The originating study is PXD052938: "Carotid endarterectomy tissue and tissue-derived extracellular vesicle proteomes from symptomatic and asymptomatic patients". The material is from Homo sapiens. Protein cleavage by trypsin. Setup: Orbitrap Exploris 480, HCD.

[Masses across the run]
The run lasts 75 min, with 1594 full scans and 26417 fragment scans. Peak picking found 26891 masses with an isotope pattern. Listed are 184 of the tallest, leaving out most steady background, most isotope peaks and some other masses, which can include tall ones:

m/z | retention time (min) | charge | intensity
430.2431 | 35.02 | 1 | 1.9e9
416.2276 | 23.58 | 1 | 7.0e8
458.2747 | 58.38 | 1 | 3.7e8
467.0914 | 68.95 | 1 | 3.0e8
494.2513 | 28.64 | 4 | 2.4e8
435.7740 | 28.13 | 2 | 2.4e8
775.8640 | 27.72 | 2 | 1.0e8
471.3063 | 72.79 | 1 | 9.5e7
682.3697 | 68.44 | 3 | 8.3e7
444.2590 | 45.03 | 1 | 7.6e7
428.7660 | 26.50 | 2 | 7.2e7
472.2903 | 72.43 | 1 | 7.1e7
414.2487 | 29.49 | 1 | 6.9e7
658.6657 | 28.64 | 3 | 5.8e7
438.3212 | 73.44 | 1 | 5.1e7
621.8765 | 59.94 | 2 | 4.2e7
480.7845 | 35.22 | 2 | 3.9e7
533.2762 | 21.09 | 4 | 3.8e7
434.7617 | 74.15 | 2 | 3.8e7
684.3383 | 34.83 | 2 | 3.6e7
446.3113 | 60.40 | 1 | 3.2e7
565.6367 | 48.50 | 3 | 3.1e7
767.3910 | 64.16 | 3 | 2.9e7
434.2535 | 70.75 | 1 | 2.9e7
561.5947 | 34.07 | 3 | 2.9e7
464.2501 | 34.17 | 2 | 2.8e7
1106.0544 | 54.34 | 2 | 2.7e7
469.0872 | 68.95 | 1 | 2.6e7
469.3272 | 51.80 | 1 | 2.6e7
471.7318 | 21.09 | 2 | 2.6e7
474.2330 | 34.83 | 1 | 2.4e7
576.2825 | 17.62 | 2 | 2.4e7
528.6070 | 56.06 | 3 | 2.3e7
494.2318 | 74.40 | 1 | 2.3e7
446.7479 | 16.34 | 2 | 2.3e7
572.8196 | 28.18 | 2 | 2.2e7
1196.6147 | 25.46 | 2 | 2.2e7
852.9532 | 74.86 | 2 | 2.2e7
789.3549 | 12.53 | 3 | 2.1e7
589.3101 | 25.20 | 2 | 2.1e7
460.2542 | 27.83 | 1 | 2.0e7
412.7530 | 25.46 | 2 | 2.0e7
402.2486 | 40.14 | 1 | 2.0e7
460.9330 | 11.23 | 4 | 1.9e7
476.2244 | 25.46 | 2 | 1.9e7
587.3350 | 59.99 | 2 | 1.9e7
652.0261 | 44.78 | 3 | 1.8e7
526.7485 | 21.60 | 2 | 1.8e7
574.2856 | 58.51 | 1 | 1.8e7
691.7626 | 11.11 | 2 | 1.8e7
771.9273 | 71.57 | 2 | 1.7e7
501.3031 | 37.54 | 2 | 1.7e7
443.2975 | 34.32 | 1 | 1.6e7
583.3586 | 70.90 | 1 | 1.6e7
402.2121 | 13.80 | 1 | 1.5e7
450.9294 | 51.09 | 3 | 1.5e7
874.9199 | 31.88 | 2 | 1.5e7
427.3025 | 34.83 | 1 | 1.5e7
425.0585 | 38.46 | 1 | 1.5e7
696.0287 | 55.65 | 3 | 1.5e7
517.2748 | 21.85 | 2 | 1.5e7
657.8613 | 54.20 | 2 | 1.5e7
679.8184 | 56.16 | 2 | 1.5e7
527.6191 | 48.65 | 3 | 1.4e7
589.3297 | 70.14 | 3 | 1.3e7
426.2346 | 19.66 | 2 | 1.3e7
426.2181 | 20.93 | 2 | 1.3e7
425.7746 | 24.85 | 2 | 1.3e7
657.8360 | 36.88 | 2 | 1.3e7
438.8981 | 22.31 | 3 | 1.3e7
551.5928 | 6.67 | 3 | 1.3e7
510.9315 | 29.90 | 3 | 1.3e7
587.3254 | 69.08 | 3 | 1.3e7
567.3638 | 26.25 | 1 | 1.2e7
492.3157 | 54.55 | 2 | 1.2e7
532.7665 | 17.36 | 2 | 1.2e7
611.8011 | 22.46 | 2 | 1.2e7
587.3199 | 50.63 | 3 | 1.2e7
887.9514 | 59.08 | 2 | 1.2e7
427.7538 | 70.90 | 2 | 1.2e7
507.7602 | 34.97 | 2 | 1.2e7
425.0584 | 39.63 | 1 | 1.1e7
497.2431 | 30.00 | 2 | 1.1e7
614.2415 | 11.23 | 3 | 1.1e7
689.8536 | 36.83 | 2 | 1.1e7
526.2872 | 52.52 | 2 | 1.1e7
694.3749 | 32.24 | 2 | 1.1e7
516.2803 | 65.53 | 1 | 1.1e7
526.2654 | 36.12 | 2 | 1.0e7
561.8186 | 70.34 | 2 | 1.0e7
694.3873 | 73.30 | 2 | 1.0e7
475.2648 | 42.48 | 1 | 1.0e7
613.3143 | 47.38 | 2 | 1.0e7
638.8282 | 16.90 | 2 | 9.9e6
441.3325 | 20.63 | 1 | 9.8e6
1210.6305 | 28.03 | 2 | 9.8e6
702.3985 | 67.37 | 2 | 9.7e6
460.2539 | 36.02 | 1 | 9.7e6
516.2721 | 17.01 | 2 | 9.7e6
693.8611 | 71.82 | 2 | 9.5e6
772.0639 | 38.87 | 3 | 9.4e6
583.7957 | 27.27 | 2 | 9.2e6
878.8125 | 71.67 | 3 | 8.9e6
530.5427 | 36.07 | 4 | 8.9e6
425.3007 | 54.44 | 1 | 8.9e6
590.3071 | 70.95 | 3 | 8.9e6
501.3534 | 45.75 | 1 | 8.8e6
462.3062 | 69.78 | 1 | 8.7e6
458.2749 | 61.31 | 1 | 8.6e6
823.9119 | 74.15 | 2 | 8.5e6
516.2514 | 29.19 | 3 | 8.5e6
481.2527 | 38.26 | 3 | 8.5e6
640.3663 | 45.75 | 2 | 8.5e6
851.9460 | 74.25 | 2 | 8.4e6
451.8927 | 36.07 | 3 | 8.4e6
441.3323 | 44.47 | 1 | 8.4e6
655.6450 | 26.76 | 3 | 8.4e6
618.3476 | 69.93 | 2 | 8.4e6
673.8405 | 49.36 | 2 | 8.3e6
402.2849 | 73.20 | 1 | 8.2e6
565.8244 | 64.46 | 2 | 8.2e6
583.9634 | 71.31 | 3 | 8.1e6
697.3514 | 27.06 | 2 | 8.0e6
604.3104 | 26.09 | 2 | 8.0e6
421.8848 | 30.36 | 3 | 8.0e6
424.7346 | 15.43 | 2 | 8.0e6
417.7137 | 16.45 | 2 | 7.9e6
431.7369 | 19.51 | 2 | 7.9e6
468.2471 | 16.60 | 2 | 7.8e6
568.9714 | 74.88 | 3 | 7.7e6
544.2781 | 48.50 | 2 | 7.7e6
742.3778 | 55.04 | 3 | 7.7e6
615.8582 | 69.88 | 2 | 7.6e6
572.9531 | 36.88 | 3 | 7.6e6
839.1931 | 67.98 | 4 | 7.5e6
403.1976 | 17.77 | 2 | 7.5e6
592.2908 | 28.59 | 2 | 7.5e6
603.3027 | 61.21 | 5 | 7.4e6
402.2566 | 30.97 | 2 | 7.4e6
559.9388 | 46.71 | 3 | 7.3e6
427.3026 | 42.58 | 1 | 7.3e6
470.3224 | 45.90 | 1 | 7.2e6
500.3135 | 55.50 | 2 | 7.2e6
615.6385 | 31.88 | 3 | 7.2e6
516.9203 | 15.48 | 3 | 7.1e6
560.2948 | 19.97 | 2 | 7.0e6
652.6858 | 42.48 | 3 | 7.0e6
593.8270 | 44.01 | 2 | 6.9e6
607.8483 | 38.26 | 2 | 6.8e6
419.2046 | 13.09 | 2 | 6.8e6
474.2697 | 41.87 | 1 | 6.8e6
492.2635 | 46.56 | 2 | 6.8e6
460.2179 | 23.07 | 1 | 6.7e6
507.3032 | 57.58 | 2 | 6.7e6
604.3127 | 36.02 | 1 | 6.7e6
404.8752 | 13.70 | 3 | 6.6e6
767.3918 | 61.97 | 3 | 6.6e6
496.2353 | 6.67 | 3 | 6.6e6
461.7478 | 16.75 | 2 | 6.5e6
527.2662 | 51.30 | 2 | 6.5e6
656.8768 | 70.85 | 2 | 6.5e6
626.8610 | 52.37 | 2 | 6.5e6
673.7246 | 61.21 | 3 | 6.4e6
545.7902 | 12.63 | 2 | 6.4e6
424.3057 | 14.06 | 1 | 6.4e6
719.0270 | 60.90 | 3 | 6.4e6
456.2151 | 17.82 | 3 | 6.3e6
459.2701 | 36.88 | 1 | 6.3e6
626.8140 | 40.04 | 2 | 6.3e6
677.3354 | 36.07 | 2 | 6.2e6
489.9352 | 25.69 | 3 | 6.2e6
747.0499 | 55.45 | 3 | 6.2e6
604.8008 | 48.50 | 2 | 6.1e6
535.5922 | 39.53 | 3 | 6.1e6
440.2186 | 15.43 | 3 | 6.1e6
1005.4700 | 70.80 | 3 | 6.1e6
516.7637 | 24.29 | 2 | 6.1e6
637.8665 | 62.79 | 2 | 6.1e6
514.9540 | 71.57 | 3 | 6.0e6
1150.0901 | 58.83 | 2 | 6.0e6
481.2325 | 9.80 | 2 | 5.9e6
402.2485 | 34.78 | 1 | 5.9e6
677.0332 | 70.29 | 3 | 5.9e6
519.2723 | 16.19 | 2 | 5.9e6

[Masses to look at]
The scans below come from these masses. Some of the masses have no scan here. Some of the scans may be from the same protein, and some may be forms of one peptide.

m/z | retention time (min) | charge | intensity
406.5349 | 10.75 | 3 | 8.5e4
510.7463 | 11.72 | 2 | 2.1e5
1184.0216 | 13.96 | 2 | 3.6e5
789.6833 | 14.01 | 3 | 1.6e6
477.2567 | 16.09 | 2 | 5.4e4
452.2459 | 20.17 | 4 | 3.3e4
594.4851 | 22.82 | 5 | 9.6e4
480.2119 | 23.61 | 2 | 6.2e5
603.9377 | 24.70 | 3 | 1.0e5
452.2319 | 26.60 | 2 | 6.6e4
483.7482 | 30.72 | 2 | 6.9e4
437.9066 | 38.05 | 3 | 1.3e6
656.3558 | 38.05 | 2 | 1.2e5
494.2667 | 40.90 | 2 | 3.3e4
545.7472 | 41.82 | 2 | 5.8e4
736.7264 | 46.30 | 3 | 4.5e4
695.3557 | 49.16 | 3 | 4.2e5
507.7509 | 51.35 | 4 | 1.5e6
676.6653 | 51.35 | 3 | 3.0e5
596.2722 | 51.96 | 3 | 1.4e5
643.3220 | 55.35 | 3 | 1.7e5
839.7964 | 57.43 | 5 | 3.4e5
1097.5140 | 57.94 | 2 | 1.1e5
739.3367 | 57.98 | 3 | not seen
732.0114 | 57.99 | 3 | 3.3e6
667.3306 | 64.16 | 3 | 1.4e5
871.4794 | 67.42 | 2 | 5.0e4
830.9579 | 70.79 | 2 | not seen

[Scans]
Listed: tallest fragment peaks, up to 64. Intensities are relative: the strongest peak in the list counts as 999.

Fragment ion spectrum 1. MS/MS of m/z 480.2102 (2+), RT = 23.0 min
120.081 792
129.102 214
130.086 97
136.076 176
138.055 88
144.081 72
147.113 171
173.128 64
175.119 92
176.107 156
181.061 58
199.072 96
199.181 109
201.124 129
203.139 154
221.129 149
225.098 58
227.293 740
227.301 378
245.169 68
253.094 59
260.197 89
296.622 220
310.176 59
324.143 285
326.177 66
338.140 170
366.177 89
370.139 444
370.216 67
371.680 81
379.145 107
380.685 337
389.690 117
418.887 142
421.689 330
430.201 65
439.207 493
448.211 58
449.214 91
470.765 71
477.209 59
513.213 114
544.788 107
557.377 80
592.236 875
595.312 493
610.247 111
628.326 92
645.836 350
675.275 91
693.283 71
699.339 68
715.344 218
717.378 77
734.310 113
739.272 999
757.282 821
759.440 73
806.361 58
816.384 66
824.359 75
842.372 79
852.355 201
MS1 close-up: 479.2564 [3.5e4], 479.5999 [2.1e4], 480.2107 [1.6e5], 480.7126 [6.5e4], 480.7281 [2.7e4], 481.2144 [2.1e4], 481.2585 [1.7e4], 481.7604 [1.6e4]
First choice: EDLHDM[+15.9949]LA
Confidence: low
Fragment assignments: 203.139 -> y2, 296.622 -> b5-H2O++, 366.177 -> internal DLH, 370.139 -> b6-H2O++, 379.145 -> b6++, 448.211 -> p-CH4SO++, 477.209 -> b4-H2O, 513.213 -> internal LHDM[+15.9949], 592.236 -> b5-H2O, 610.247 -> b5, 693.283 -> b6-CH4SO, 715.344 -> y6, 739.272 -> b6-H2O, 757.282 -> b6, 852.355 -> b7-H2O

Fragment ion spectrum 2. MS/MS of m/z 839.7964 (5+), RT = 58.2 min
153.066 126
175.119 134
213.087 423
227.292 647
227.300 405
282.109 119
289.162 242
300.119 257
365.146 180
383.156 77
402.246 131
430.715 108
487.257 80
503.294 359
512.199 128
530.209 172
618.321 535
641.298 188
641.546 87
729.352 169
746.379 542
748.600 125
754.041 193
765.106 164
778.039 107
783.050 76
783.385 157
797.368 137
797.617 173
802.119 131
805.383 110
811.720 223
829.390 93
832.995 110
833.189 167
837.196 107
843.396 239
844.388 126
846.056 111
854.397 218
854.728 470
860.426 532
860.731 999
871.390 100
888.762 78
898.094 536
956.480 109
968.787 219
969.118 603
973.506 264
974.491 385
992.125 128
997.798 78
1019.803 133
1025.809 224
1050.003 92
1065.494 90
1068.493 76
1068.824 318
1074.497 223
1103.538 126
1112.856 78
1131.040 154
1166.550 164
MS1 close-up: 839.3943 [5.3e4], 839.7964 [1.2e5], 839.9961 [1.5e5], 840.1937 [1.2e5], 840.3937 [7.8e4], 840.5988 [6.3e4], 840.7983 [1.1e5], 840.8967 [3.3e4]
First choice: EQGLRDIASTPHELYRN[+0.9840]DYATM[+15.9949]LPDSTEIDQDTINR
Confidence: low
Competing matches: EQ[+0.9840]GLRDIASTPHELYRNDYATM[+15.9949]LPDSTEIDQDTINR - very low; EQ[+0.9840]GLRDIASTPHELYRNDYATMLP[+15.9949]DSTEIDQDTINR - very low; EQ[+0.9840]GLRDIASTP[+15.9949]HELYRNDYATMLPDSTEIDQDTINR - very low
Fragment assignments, assuming the first: 175.119 -> y1, 282.109 -> internal PDS-H2O, 289.162 -> y2, 300.119 -> internal PDS, 402.246 -> y3, 503.294 -> y4, 530.209 -> internal PDSTE, 618.321 -> y5, 729.352 -> y6-NH3, 746.379 -> y6, 843.396 -> y7-H2O, 844.388 -> y7-NH3, 898.094 -> b23+++, 956.480 -> y8-H2O, 968.787 -> b25+++, 969.118 -> b25+++ iso1, 974.491 -> y8, 997.798 -> b26+++, 1074.497 -> b28+++, 1103.538 -> y9

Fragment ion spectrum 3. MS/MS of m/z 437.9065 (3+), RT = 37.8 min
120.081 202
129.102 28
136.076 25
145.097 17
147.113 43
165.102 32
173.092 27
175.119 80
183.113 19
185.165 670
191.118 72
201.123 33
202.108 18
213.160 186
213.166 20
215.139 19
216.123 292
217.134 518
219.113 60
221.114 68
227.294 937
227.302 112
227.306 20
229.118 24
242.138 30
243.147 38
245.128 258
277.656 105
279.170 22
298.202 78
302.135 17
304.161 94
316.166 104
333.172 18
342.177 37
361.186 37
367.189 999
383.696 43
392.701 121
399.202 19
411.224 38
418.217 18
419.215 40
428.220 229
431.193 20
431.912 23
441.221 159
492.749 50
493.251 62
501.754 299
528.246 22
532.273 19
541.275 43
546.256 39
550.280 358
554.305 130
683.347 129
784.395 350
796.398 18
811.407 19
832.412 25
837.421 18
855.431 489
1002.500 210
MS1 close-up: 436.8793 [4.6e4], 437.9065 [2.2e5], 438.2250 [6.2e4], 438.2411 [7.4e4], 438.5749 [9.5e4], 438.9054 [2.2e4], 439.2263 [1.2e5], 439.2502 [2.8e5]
First choice: LVPFATELHER
Confidence: very high
Fragment assignments: 120.081 -> imm. F, 145.097 -> internal AT-CO, 173.092 -> internal AT, 175.119 -> y1, 185.165 -> a2, 191.118 -> internal FA-CO, 213.160 -> b2, 217.134 -> internal PF-CO, 219.113 -> internal FA, 221.114 -> y3++, 245.128 -> internal PF, 277.656 -> y4++, 302.135 -> internal ATE, 304.161 -> y2, 316.166 -> internal PFA, 333.172 -> y5-H2O++, 342.177 -> y5++, 367.189 -> y9+++, 383.696 -> y6-H2O++, 392.701 -> y6++, 419.215 -> y7-H2O++, 428.220 -> y7++, 441.221 -> y3, 492.749 -> y8-H2O++, 493.251 -> y8-H2O++ iso1, 501.754 -> y8++, 541.275 -> y9-H2O++, 546.256 -> internal PFATE, 550.280 -> y9++, 554.305 -> y4, 683.347 -> y5, 784.395 -> y6, 837.421 -> y7-H2O, 855.431 -> y7, 1002.500 -> y8

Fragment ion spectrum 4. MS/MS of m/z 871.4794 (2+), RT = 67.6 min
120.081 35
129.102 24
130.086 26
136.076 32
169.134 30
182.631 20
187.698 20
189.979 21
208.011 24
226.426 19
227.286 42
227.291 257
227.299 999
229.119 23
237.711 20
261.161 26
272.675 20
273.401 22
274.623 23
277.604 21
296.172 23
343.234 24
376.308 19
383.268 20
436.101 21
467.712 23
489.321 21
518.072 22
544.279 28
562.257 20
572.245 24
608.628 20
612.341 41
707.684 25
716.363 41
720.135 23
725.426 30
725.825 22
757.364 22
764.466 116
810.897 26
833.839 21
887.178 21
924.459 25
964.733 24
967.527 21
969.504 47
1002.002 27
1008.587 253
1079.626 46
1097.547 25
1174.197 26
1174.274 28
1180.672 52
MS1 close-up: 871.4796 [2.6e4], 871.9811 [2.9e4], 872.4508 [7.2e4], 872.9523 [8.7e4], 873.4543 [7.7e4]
First choice: FTAELTAPFPPVGAPVK
Confidence: high
Fragment assignments: 120.081 -> imm. F, 129.102 -> y1-H2O, 130.086 -> y1-NH3, 343.234 -> y3, 544.279 -> b5-H2O, 716.363 -> b7-H2O, 764.466 -> y8, 1008.587 -> y10, 1079.626 -> y11, 1180.672 -> y12

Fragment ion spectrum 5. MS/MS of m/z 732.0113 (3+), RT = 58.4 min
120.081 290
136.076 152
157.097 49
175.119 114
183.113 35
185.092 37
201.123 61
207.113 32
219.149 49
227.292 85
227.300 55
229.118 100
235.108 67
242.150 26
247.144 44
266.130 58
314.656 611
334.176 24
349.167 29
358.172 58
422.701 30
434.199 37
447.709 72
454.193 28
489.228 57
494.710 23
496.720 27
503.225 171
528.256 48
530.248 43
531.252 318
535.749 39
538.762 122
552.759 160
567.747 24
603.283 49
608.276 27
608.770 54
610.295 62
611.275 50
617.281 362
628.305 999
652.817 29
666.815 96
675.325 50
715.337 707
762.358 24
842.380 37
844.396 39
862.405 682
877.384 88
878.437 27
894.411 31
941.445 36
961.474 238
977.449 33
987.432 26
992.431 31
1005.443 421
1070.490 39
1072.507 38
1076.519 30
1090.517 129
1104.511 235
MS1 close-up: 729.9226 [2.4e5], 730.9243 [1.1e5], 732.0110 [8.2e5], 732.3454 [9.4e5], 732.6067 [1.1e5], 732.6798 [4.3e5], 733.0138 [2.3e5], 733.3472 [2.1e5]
First choice: YGGLHFSDQVEVFSPPGSDR
Confidence: very high
Fragment assignments: 120.081 -> imm. F, 136.076 -> imm. Y, 157.097 -> internal SP-CO, 175.119 -> y1, 185.092 -> internal SP, 201.123 -> internal VE-CO, 207.113 -> internal FS-CO, 219.149 -> internal VF-CO, 229.118 -> internal VE, 235.108 -> internal FS, 247.144 -> internal VF, 266.130 -> y5++, 314.656 -> y6++, 334.176 -> internal VFS, 349.167 -> y7-H2O++, 358.172 -> y7++, 422.701 -> y8-H2O++, 434.199 -> y4, 454.193 -> internal PPGSD, 494.710 -> b9-NH3++, 503.225 -> b9++, 528.256 -> b5, 531.252 -> y5, 552.759 -> b10++, 608.276 -> b11-H2O++, 608.770 -> b11-NH3++, 610.295 -> y6-H2O, 611.275 -> y6-NH3, 617.281 -> b11++, 628.305 -> y6, 666.815 -> b12++, 675.325 -> b6, 715.337 -> y7, 762.358 -> b7, 844.396 -> y8-H2O, 862.405 -> y8, 877.384 -> b8, 961.474 -> y9, 977.449 -> a9, 987.432 -> b9-H2O, 1005.443 -> b9, 1072.507 -> y10-H2O, 1076.519 -> a10, 1090.517 -> y10, 1104.511 -> b10

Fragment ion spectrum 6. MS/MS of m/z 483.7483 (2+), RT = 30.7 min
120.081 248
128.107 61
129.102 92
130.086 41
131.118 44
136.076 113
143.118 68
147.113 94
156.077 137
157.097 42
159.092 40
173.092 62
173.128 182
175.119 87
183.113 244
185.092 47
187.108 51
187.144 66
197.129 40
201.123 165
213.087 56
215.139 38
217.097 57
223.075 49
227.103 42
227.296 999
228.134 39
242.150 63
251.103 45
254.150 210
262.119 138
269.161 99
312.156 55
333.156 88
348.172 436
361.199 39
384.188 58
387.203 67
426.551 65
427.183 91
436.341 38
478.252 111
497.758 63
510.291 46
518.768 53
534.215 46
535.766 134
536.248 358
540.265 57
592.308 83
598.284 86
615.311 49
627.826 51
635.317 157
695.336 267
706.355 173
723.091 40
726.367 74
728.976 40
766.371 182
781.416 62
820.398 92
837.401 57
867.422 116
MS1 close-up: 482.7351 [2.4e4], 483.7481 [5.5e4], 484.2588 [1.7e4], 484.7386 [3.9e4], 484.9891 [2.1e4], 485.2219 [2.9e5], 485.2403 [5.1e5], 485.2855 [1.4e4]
First choice: VTAPDVDLH
Confidence: very high
Fragment assignments: 156.077 -> y1, 173.128 -> a2, 183.113 -> b2-H2O, 201.123 -> b2, 254.150 -> b3-H2O, 269.161 -> y2, 312.156 -> internal PDV, 348.172 -> y6++, 384.188 -> y3, 427.183 -> internal PDVD, 540.265 -> internal PDVDL, 598.284 -> y5, 695.336 -> y6, 766.371 -> y7, 867.422 -> y8

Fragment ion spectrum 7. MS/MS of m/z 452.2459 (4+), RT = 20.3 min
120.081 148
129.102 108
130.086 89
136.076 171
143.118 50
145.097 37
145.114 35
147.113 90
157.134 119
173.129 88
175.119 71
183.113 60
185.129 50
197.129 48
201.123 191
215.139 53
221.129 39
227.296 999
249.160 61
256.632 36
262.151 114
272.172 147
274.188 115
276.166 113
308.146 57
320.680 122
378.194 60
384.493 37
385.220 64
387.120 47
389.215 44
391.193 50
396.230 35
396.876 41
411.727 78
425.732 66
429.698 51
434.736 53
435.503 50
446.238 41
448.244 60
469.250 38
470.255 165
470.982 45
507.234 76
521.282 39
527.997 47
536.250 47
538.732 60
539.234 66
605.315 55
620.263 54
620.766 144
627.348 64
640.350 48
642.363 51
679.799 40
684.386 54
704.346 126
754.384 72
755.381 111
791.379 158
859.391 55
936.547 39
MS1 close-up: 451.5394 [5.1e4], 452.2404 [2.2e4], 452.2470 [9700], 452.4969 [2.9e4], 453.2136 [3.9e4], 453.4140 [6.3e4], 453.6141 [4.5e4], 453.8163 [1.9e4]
First choice: DIRTPNGLAIDHRAEK
Confidence: high
Fragment assignments: 129.102 -> y1-H2O, 130.086 -> y1-NH3, 147.113 -> y1, 201.123 -> a2, 320.680 -> y5++, 378.194 -> y6++, 385.220 -> b3, 434.736 -> y7++, 469.250 -> internal RTPN, 470.255 -> y8++, 640.350 -> y5, 754.384 -> b7, 755.381 -> y6

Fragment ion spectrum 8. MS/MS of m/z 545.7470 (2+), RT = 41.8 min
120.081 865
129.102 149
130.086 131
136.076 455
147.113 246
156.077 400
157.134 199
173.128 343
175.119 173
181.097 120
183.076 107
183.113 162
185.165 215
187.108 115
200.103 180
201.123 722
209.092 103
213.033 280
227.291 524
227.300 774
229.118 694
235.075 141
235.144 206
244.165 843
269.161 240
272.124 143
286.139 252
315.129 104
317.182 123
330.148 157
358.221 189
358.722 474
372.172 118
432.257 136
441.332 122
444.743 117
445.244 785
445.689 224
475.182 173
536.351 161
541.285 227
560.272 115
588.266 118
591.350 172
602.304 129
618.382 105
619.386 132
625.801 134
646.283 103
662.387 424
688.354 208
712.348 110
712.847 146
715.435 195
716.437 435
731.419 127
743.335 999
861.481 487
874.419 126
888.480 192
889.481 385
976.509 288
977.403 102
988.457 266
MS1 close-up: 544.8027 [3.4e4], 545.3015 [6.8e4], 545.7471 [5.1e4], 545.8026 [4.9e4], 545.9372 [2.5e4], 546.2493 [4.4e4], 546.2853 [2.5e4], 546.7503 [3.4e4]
First choice: ISM[+15.9949]PDFDLH
Confidence: very high
Fragment assignments: 120.081 -> imm. F, 156.077 -> y1, 173.128 -> a2, 183.113 -> b2-H2O, 201.123 -> b2, 269.161 -> y2, 330.148 -> b3-H2O, 372.172 -> y6++, 445.689 -> y7++, 475.182 -> internal PDFD, 588.266 -> internal PDFDL, 646.283 -> y5, 743.335 -> y6, 977.403 -> y8

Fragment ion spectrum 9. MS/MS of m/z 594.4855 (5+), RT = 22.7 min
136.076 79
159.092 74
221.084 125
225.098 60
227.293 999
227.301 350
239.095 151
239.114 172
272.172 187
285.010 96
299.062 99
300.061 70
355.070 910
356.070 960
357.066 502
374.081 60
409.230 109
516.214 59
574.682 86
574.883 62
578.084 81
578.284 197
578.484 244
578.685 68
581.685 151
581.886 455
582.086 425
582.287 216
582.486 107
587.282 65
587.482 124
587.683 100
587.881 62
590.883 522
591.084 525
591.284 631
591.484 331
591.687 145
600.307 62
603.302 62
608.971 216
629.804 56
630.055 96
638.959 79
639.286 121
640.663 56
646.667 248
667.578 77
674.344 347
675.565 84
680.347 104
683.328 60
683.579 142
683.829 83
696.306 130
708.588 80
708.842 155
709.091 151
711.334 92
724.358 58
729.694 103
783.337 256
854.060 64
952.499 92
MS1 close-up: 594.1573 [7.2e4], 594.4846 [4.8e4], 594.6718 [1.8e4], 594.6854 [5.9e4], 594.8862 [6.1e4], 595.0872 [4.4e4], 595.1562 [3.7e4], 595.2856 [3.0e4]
First choice: HTVDQTRPGAFERETVITM[+15.9949]SGDDHPR
Confidence: high
Fragment assignments: 239.114 -> b2, 272.172 -> y2, 409.230 -> y3, 516.214 -> y9++, 581.685 -> p-CH4SO^5, 581.886 -> p-CH4SO^5 iso1, 582.086 -> p-CH4SO^5 iso2, 582.287 -> p-CH4SO^5 iso3, 590.883 -> p-H2O^5, 591.084 -> p-NH3^5, 591.284 -> p-NH3^5 iso1, 591.484 -> p-NH3^5 iso2, 591.687 -> p-NH3^5 iso3, 608.971 -> b16+++, 639.286 -> y5, 646.667 -> b17+++, 680.347 -> b18+++, 696.306 -> y6, 783.337 -> y7, 854.060 -> b23+++

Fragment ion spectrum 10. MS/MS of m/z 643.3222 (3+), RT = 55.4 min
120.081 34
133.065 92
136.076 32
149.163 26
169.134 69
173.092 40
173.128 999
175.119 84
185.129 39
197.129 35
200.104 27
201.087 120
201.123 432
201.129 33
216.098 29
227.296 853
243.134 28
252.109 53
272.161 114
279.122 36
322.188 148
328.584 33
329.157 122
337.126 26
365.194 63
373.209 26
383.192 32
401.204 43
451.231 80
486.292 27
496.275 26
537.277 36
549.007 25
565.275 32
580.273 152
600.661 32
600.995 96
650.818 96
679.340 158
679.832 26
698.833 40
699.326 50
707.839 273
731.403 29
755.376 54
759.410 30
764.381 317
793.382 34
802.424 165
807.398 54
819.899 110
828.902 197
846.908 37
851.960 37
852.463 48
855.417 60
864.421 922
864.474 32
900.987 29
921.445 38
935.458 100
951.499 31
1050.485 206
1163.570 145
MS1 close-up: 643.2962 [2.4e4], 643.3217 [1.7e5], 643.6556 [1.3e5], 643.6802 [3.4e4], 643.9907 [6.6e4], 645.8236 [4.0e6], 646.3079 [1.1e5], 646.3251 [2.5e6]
First choice: SLAELGGHLDQQVEEFR
Confidence: very high
Fragment assignments: 120.081 -> imm. F, 173.092 -> internal AE-CO, 173.128 -> a2, 175.119 -> y1, 185.129 -> internal LA, 201.087 -> internal AE, 201.123 -> b2, 243.134 -> internal EL, 252.109 -> internal GGH, 272.161 -> b3, 322.188 -> y2, 365.194 -> internal LGGH, 373.209 -> a4, 401.204 -> b4, 451.231 -> y3, 496.275 -> b5-H2O, 580.273 -> y4, 650.818 -> y10++, 679.340 -> y5, 698.833 -> y12-H2O++, 699.326 -> y12-NH3++, 707.839 -> y12++, 755.376 -> y13-H2O++, 764.381 -> y13++, 807.398 -> y6, 819.899 -> y14-H2O++, 828.902 -> y14++, 855.417 -> y15-H2O++, 864.421 -> y15++, 935.458 -> y7, 1050.485 -> y8, 1163.570 -> y9

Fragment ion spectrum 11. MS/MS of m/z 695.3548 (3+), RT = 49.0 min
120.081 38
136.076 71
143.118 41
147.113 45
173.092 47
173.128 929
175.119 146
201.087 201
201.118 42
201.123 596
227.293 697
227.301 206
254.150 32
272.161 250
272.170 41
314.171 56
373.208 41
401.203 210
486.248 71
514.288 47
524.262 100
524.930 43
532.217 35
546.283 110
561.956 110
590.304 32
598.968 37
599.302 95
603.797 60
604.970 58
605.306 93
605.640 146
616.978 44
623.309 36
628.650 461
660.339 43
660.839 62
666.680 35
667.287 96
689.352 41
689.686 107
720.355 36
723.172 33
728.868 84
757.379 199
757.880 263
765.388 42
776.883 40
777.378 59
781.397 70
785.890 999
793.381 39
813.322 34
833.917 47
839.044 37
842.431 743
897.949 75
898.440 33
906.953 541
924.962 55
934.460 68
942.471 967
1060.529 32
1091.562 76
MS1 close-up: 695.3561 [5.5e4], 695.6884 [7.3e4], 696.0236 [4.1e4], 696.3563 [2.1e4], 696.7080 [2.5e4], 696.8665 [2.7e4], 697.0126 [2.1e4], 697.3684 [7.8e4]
Relative to scan 10, the neutral mass is about 156.10 Da heavier. Shared peaks include scan 10's b2, b3, b4 and y1. Moved by the same mass, divided by the ion's charge: scan 10's y7 to 1091.562 (y8 here), y10++ to 728.868 (y11++ here), y12++ to 785.890 (y13++ here), y13++ to 842.431 (y14++ here), y14++ to 906.953 (y15++ here).
First choice: SLAELGGHLDQQVEEFRR
Confidence: very high
Fragment assignments: 120.081 -> imm. F, 173.092 -> internal AE-CO, 173.128 -> a2, 175.119 -> y1, 201.087 -> internal AE, 201.123 -> b2, 254.150 -> b3-H2O, 272.161 -> b3, 314.171 -> internal LAE, 373.208 -> a4, 401.203 -> b4, 514.288 -> b5, 546.283 -> y8++, 590.304 -> y4-NH3, 603.797 -> y9++, 604.970 -> y15+++, 605.306 -> y15+++ iso1, 605.640 -> y15+++ iso2, 628.650 -> y16+++, 660.339 -> y10++, 660.839 -> y10++ iso1, 689.352 -> p-H2O+++, 689.686 -> p-NH3+++, 720.355 -> y11-NH3++, 728.868 -> y11++, 757.379 -> y12++, 757.880 -> y12++ iso1, 765.388 -> b8, 776.883 -> y13-H2O++, 777.378 -> y13-NH3++, 785.890 -> y13++, 833.917 -> y14-NH3++, 842.431 -> y14++, 897.949 -> y15-H2O++, 898.440 -> y15-NH3++, 906.953 -> y15++, 942.471 -> y16++, 1091.562 -> y8

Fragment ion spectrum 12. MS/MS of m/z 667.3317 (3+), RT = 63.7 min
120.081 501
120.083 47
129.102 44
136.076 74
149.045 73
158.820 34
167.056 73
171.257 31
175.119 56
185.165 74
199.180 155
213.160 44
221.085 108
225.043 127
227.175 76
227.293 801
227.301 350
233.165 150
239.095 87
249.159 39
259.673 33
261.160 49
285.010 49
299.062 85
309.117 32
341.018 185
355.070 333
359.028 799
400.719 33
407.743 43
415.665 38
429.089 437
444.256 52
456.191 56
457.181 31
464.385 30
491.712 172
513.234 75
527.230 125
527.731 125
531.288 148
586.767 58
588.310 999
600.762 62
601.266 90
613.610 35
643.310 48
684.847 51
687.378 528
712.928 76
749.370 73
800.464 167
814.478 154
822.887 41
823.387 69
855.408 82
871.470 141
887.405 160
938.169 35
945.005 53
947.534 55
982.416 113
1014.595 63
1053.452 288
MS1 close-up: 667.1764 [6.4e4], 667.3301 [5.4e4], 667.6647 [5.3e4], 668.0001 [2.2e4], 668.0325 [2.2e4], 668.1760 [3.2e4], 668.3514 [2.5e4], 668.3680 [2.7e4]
First choice: LLEM[+15.9949]EEQAAFLVGSATPR + a sodium ion in place of a proton (+21.982 Da) (site open)
Confidence: high
Fragment assignments: 120.081 -> imm. F, 175.119 -> y1, 199.180 -> a2, 227.175 -> b2, 444.256 -> y4, 531.288 -> y5, 588.310 -> y6, 684.847 -> y13++, 687.378 -> y7, 749.370 -> y14++, 800.464 -> y8, 822.887 -> y15++, 823.387 -> y15++ iso1, 855.408 -> y16-CH4SO++, 887.405 -> y16++, 947.534 -> y9, 982.416 -> b8, 1053.452 -> b9

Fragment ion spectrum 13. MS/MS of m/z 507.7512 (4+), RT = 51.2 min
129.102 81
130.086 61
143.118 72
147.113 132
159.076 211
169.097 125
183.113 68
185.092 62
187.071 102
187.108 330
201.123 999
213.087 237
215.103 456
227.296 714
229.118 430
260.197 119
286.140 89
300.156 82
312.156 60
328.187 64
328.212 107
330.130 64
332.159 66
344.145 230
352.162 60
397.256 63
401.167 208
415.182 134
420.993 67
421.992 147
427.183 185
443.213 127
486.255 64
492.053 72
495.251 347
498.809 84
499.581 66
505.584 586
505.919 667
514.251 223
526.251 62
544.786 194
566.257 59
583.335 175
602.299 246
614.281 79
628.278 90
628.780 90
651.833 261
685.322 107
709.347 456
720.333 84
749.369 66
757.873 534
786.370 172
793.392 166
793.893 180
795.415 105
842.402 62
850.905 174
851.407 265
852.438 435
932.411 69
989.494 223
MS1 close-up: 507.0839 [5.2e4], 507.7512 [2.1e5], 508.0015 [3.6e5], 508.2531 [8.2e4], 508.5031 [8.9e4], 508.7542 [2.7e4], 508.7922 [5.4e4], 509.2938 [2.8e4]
First choice: VDIDAPDVDVHGPDWHLK
Confidence: very high
Fragment assignments: 129.102 -> y1-H2O, 130.086 -> y1-NH3, 147.113 -> y1, 159.076 -> internal DA-CO, 169.097 -> internal AP, 185.092 -> internal PD-CO, 187.071 -> internal DA, 187.108 -> a2, 201.123 -> internal DI-CO, 213.087 -> internal PD, 215.103 -> b2, 229.118 -> internal DI, 260.197 -> y2, 300.156 -> internal IDA, 312.156 -> internal PDV, 328.187 -> b3, 330.130 -> internal DVD, 344.145 -> internal DID, 352.162 -> internal DVH, 397.256 -> y3, 415.182 -> internal DIDA, 427.183 -> internal PDVD, 443.213 -> b4, 486.255 -> a5, 495.251 -> y8++, 505.584 -> y13+++, 505.919 -> y13+++ iso1, 514.251 -> b5, 526.251 -> internal PDVDV, 544.786 -> y9++, 583.335 -> y4, 602.299 -> y10++, 651.833 -> y11++, 709.347 -> y12++, 757.873 -> y13++, 793.392 -> y14++, 793.893 -> y14++ iso1, 795.415 -> y6, 850.905 -> y15++, 851.407 -> y15++ iso1, 852.438 -> y7, 989.494 -> y8

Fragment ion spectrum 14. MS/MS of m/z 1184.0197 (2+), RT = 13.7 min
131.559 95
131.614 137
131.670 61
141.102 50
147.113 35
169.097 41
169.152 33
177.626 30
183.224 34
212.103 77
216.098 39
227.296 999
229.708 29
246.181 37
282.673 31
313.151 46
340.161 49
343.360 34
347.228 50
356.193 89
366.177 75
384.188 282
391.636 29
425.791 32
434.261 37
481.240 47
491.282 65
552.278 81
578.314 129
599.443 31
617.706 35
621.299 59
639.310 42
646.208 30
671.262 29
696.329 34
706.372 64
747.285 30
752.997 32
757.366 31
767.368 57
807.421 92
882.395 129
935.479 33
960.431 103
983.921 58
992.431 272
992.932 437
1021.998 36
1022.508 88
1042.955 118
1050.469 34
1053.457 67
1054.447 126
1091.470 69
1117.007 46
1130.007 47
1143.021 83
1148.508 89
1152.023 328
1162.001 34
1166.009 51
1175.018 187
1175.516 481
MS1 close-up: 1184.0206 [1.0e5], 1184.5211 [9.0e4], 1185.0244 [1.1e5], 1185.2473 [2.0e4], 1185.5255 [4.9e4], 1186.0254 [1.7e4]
First choice: APNTPASGAN[+0.9840]GDGSM[+15.9949]SQTQSGSTVK
Confidence: very high
Fragment assignments: 141.102 -> a2, 147.113 -> y1, 169.097 -> b2, 212.103 -> internal PN, 216.098 -> internal NT, 246.181 -> y2, 313.151 -> internal PNT, 347.228 -> y3, 356.193 -> a4, 366.177 -> b4-H2O, 384.188 -> b4, 434.261 -> y4, 481.240 -> b5, 491.282 -> y5, 552.278 -> b6, 578.314 -> y6, 621.299 -> b7-H2O, 639.310 -> b7, 696.329 -> b8, 706.372 -> y7, 767.368 -> b9, 807.421 -> y8, 882.395 -> b10, 935.479 -> y9, 960.431 -> y21-CH4SO++, 983.921 -> y21-NH3++, 992.431 -> y21++, 992.932 -> y21++ iso1, 1022.508 -> y10, 1042.955 -> y22++, 1054.447 -> b12, 1091.470 -> y23-NH3++, 1148.508 -> y24++, 1152.023 -> p-CH4SO++, 1175.018 -> p-H2O++, 1175.516 -> p-NH3++

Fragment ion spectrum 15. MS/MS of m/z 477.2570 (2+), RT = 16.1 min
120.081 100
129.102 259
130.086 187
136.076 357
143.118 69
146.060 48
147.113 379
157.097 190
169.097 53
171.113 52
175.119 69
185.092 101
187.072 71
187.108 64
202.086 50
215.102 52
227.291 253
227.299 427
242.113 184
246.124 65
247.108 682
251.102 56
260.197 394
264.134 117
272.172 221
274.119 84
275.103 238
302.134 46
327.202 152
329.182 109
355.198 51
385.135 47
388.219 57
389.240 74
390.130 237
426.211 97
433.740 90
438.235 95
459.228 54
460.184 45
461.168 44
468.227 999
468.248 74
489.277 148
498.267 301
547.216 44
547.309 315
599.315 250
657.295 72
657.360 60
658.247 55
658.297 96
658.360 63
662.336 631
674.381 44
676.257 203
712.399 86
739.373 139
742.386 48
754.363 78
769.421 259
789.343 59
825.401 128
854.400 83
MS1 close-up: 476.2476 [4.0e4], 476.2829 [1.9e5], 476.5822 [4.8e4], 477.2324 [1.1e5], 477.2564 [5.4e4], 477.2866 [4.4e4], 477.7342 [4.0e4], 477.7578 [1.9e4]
First choice: SPGLTPEPR
Confidence: very high
Fragment assignments: 157.097 -> a2, 175.119 -> y1, 185.092 -> b2, 242.113 -> b3, 272.172 -> y2, 327.202 -> a4, 355.198 -> b4, 433.740 -> y8++, 438.235 -> b5-H2O, 468.248 -> p-H2O++, 498.267 -> y4, 599.315 -> y5, 712.399 -> y6, 769.421 -> y7
Likely also present: VDSYGGSLR (2+, m/z 477.24): 215.102 -> b2, 302.134 -> b3, 489.277 -> y5, 739.373 -> y7, 854.400 -> y8

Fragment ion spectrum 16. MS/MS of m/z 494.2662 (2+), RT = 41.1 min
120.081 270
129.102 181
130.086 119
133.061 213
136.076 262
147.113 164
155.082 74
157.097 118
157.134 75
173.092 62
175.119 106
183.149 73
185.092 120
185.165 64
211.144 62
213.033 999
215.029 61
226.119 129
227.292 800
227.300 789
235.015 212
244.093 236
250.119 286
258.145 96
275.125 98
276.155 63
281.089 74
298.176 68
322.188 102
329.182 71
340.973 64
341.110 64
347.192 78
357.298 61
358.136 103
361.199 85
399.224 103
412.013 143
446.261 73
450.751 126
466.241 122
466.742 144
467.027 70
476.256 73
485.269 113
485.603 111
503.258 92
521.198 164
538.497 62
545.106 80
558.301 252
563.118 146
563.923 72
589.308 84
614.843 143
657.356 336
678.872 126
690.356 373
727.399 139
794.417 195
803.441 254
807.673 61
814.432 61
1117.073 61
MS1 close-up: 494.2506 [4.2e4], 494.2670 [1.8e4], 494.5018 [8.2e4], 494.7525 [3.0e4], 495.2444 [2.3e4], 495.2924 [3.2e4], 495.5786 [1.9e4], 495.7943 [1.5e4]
First choice: SPLTVEWR
Confidence: very high
Fragment assignments: 157.097 -> a2, 175.119 -> y1, 185.092 -> b2, 298.176 -> b3, 361.199 -> y2, 399.224 -> b4, 450.751 -> y7++, 589.308 -> y4, 690.356 -> y5, 803.441 -> y6

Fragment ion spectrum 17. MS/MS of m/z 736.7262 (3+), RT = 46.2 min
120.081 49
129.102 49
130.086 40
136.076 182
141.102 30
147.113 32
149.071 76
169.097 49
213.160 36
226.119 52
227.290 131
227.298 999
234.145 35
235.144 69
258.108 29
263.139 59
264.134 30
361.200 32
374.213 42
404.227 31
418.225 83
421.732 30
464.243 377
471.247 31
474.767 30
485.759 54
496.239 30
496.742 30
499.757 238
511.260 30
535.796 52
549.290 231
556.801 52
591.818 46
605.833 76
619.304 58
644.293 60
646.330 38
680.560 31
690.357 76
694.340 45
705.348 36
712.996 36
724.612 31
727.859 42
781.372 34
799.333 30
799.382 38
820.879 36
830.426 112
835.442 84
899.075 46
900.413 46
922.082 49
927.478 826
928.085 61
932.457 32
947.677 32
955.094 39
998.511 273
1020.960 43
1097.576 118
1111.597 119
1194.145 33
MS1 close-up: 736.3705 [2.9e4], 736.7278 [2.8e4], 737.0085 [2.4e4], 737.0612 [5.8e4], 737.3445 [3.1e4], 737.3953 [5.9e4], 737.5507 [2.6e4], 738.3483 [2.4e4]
First choice: unknown

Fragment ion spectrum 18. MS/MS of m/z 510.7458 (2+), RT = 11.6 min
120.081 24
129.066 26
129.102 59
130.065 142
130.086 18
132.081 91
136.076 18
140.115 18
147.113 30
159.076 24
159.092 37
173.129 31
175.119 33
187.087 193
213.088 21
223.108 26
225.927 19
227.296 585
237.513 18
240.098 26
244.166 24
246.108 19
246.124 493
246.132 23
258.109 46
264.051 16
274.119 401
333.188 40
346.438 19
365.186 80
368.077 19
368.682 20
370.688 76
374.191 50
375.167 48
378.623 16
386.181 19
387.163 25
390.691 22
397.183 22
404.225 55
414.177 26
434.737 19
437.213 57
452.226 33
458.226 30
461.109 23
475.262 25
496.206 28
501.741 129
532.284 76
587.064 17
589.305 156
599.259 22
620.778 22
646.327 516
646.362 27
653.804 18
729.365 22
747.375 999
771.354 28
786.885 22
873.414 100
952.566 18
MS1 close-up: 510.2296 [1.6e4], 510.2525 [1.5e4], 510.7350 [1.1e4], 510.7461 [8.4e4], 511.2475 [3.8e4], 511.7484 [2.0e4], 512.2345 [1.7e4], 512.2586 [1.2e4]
First choice: SWTGGGAAASR
Confidence: very high
Fragment assignments: 129.066 -> internal GA, 159.076 -> internal TG, 159.092 -> imm. W, 175.119 -> y1, 246.124 -> a2, 274.119 -> b2, 333.188 -> y3, 365.186 -> y9-H2O++, 374.191 -> y9++, 375.167 -> b3, 404.225 -> y4, 414.177 -> b4-H2O, 458.226 -> y10-H2O++, 475.262 -> y5, 501.741 -> p-H2O++, 532.284 -> y6, 589.305 -> y7, 599.259 -> b7-H2O, 646.327 -> y8, 729.365 -> y9-H2O, 747.375 -> y9

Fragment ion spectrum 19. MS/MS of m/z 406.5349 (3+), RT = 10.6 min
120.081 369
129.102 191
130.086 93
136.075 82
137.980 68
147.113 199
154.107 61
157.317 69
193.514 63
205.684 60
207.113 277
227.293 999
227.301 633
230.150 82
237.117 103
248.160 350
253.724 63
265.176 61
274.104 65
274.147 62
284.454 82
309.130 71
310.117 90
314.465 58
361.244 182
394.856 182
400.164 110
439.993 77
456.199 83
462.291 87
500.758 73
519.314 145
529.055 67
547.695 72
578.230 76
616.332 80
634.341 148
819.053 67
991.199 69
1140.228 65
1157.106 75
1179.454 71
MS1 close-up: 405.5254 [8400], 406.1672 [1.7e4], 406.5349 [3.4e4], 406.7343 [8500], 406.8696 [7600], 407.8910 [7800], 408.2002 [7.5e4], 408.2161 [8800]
First choice: GNHFQDGTITK
Confidence: very high
Fragment assignments: 120.081 -> imm. F, 129.102 -> y1-H2O, 130.086 -> y1-NH3, 147.113 -> y1, 230.150 -> y2-H2O, 248.160 -> y2, 274.104 -> internal DGT, 309.130 -> b3, 361.244 -> y3, 456.199 -> b4, 462.291 -> y4, 519.314 -> y5, 616.332 -> y6-H2O, 634.341 -> y6

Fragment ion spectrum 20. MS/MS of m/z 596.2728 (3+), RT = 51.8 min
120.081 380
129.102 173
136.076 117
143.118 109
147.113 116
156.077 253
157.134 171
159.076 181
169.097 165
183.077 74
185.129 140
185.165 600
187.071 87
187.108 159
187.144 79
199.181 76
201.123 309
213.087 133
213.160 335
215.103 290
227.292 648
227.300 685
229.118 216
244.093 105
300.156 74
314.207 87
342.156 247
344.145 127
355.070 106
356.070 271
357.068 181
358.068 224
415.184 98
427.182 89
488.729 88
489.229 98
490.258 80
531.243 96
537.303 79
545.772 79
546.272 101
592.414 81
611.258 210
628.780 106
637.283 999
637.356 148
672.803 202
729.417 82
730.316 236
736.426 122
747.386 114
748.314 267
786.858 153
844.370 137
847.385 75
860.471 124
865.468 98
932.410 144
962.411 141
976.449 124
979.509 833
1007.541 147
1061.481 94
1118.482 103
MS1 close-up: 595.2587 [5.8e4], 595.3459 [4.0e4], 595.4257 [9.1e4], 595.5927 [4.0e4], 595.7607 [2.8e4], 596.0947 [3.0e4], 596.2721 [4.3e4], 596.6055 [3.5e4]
Against scan 13, this peptide measures about 241.18 Da lighter. The peaks in common include that scan's b2. Moved by the same mass, divided by the ion's charge: that scan's y3 to 156.077 (y1 here), y4 to 342.156 (y2 here), y7 to 611.258 (y5 here), y8 to 748.314 (y6 here), y11++ to 531.243 (y9++ here).
First choice: VDIDAPDVDVHGPDWH
Confidence: very high
Fragment assignments: 156.077 -> y1, 187.108 -> a2, 215.103 -> b2, 300.156 -> internal IDA, 342.156 -> y2, 344.145 -> internal DID, 415.184 -> internal DIDA, 427.182 -> internal PDVD, 531.243 -> y9++, 611.258 -> y5, 637.283 -> y11++, 672.803 -> y12++, 730.316 -> y13++, 748.314 -> y6, 786.858 -> y14++, 844.370 -> y15++, 847.385 -> y7, 962.411 -> y8, 1061.481 -> y9

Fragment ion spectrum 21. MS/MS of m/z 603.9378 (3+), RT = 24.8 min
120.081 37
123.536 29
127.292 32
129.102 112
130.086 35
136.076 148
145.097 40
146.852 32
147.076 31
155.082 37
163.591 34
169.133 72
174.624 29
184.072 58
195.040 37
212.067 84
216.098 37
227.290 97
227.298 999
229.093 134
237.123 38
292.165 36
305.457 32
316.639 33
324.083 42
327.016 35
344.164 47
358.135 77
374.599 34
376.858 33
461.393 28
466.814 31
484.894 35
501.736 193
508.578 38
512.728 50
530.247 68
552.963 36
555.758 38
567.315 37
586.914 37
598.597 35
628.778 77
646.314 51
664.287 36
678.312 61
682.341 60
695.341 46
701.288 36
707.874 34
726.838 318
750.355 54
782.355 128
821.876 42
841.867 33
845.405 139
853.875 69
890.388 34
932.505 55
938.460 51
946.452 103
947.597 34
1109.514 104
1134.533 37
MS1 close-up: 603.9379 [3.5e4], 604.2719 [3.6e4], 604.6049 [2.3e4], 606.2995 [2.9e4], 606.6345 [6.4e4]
First choice: NNEPVM[+15.9949]YTYDEYKK
Confidence: very high
Fragment assignments: 129.102 -> y1-H2O, 130.086 -> y1-NH3, 136.076 -> imm. Y, 212.067 -> b2-NH3, 229.093 -> b2, 344.164 -> internal PVM[+15.9949], 358.135 -> b3, 484.894 -> y11+++, 567.315 -> y4, 628.778 -> y9++, 646.314 -> y10-CH4SO++, 678.312 -> y10++, 682.341 -> y5, 701.288 -> b6, 726.838 -> y11++, 782.355 -> y12-H2O++, 845.405 -> y6, 946.452 -> y7, 1109.514 -> y8

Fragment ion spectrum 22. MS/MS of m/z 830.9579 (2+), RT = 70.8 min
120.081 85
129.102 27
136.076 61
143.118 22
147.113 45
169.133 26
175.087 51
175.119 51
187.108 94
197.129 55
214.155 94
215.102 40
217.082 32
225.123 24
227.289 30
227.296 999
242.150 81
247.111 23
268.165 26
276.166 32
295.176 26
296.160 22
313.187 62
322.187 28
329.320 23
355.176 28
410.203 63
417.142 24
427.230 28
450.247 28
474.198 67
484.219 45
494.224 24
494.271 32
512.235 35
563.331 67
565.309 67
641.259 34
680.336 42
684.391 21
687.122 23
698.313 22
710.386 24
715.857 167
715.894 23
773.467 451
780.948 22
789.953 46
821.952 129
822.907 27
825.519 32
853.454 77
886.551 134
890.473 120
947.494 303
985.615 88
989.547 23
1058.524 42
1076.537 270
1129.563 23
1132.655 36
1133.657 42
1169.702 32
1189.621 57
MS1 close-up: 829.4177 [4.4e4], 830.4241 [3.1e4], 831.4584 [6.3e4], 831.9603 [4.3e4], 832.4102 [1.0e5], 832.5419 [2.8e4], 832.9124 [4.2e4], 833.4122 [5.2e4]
First choice: QLADTM[+15.9949]VLPIIQFR
Confidence: very high
Fragment assignments: 120.081 -> imm. F, 175.119 -> y1, 214.155 -> a2, 225.123 -> b2-NH3, 242.150 -> b2, 295.176 -> b3-H2O, 296.160 -> b3-NH3, 313.187 -> b3, 322.187 -> y2, 410.203 -> b4-H2O, 450.247 -> y3, 512.235 -> b5-NH3, 563.331 -> y4, 710.386 -> y12++, 773.467 -> y6, 821.952 -> p-H2O++, 886.551 -> y7, 985.615 -> y8, 1132.655 -> y9, 1133.657 -> y9 iso1, 1169.702 -> y10-CH4SO

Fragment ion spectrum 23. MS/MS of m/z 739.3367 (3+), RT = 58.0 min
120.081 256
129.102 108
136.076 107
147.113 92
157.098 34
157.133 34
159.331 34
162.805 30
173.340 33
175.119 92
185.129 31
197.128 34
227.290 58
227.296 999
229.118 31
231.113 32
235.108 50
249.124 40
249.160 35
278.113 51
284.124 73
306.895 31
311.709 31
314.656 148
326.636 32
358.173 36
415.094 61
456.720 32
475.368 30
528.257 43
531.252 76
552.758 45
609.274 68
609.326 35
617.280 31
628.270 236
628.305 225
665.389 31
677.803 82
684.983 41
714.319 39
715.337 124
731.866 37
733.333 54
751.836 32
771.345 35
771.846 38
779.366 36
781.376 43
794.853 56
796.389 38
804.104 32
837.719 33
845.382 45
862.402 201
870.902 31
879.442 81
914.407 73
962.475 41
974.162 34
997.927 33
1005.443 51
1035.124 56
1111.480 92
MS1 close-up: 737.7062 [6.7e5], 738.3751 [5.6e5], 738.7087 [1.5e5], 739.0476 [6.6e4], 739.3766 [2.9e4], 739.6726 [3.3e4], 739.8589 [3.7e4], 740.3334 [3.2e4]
Against scan 5, this peptide measures about 21.98 Da heavier. The peaks in common include scan 5's b10++, y1, y5, y6, y6++, y7, y7++ and y8. Shifted by that mass, divided by the ion's charge: that scan's b11++ to 628.270, b12++ to 677.803.
First choice: YGGLHFSDQVEVFSPPGSDR plus a sodium ion in place of a proton (+21.982 Da), site not determined
Confidence: high
Fragment assignments: 120.081 -> imm. F, 136.076 -> imm. Y, 175.119 -> y1, 235.108 -> internal FS, 278.113 -> b3, 314.656 -> y6++, 358.173 -> y7++, 528.257 -> b5, 531.252 -> y5, 552.758 -> b10++, 628.270 -> b11++, 628.305 -> y6, 677.803 -> b12++, 684.983 -> y19+++, 715.337 -> y7, 733.333 -> p-H2O+++, 771.345 -> y14++, 771.846 -> y14++ iso1, 794.853 -> b14++, 845.382 -> y8-NH3, 862.402 -> y8, 1005.443 -> b9

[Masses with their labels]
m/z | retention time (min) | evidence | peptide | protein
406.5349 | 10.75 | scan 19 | GNHFQDGTITK | CD180
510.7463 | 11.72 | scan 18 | SWTGGGAAASR | Protease 1 (P15636) of Achromobacter lyticus, a contaminant
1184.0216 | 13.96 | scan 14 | APNTPASGAN[+0.9840]GDGSM[+15.9949]SQTQSGSTVK | Protease 1 (P15636) of Achromobacter lyticus, a contaminant
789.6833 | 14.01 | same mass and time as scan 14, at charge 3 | APNTPASGAN[+0.9840]GDGSM[+15.9949]SQTQSGSTVK | Protease 1 (P15636) of Achromobacter lyticus, a contaminant
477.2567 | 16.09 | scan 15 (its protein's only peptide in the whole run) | SPGLTPEPR | SELPLG (rests on one peptide)
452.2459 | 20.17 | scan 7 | DIRTPNGLAIDHRAEK | LRP1
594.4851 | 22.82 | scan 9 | HTVDQTRPGAFERETVITM[+15.9949]SGDDHPR | LRP1
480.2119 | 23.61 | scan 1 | EDLHDM[+15.9949]LA (only a guess) | MYL9 (or a close relative), if the peptide is right
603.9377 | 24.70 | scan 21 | NNEPVM[+15.9949]YTYDEYKK | COL8A1
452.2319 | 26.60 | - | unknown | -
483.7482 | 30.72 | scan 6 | VTAPDVDLH | AHNAK
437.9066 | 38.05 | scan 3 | LVPFATELHER | APOA4
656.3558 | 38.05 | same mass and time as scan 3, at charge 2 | LVPFATELHER | APOA4
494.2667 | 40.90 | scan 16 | SPLTVEWR | HLA-DRB1 (or a close relative)
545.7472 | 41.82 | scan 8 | ISM[+15.9949]PDFDLH | AHNAK
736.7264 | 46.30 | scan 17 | unknown | -
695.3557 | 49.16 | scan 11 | SLAELGGHLDQQVEEFRR | APOA4
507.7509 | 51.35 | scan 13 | VDIDAPDVDVHGPDWHLK | AHNAK
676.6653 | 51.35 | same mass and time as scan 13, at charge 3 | VDIDAPDVDVHGPDWHLK | AHNAK
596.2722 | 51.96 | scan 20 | VDIDAPDVDVHGPDWH | AHNAK
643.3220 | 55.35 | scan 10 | SLAELGGHLDQQVEEFR | APOA4
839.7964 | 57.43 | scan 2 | EQGLRDIASTPHELYRN[+0.9840]DYATM[+15.9949]LPDSTEIDQDTINR (only a guess) | COL6A2, if the peptide is right
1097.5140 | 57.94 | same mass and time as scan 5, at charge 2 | YGGLHFSDQVEVFSPPGSDR | COL6A2
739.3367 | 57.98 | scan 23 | YGGLHFSDQVEVFSPPGSDR, carrying a sodium ion in place of a proton (+21.982 Da) at an undetermined site | COL6A2
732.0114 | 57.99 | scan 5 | YGGLHFSDQVEVFSPPGSDR | COL6A2
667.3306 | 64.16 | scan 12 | LLEM[+15.9949]EEQAAFLVGSATPR with a sodium ion in place of a proton (+21.982 Da) (unlocalised) | AOC3
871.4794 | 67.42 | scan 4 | FTAELTAPFPPVGAPVK | COL8A1
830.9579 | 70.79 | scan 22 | QLADTM[+15.9949]VLPIIQFR | APPL2

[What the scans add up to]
- Scans 3, 10 and 11: 3 peptides of Apolipoprotein A-IV (APOA4, P06727). These scans cover residues 80-90 and 288-305 of its 396 residues.
- Scans 4 and 21: 2 peptides of Collagen alpha-1(VIII) chain (COL8A1, P27658). These scans cover residues 618-634 and 681-694 of its 744 residues.
- Scans 6, 8, 13 and 20: 4 peptides of Neuroblast differentiation-associated protein AHNAK (AHNAK, Q09666). These scans cover residues 731-748, 2579-2587 and 4916-4924 of its 5890 residues.
- Scans 7 and 9: 2 peptides of Prolow-density lipoprotein receptor-related protein 1 (LRP1, Q07954). These scans cover residues 2310-2335 and 2375-2390 of its 4544 residues.
- Scans 14 and 18: 2 peptides of Protease 1 (P15636, Achromobacter lyticus), a common contaminant. These scans cover residues 287-311 and 438-448 of its 653 residues.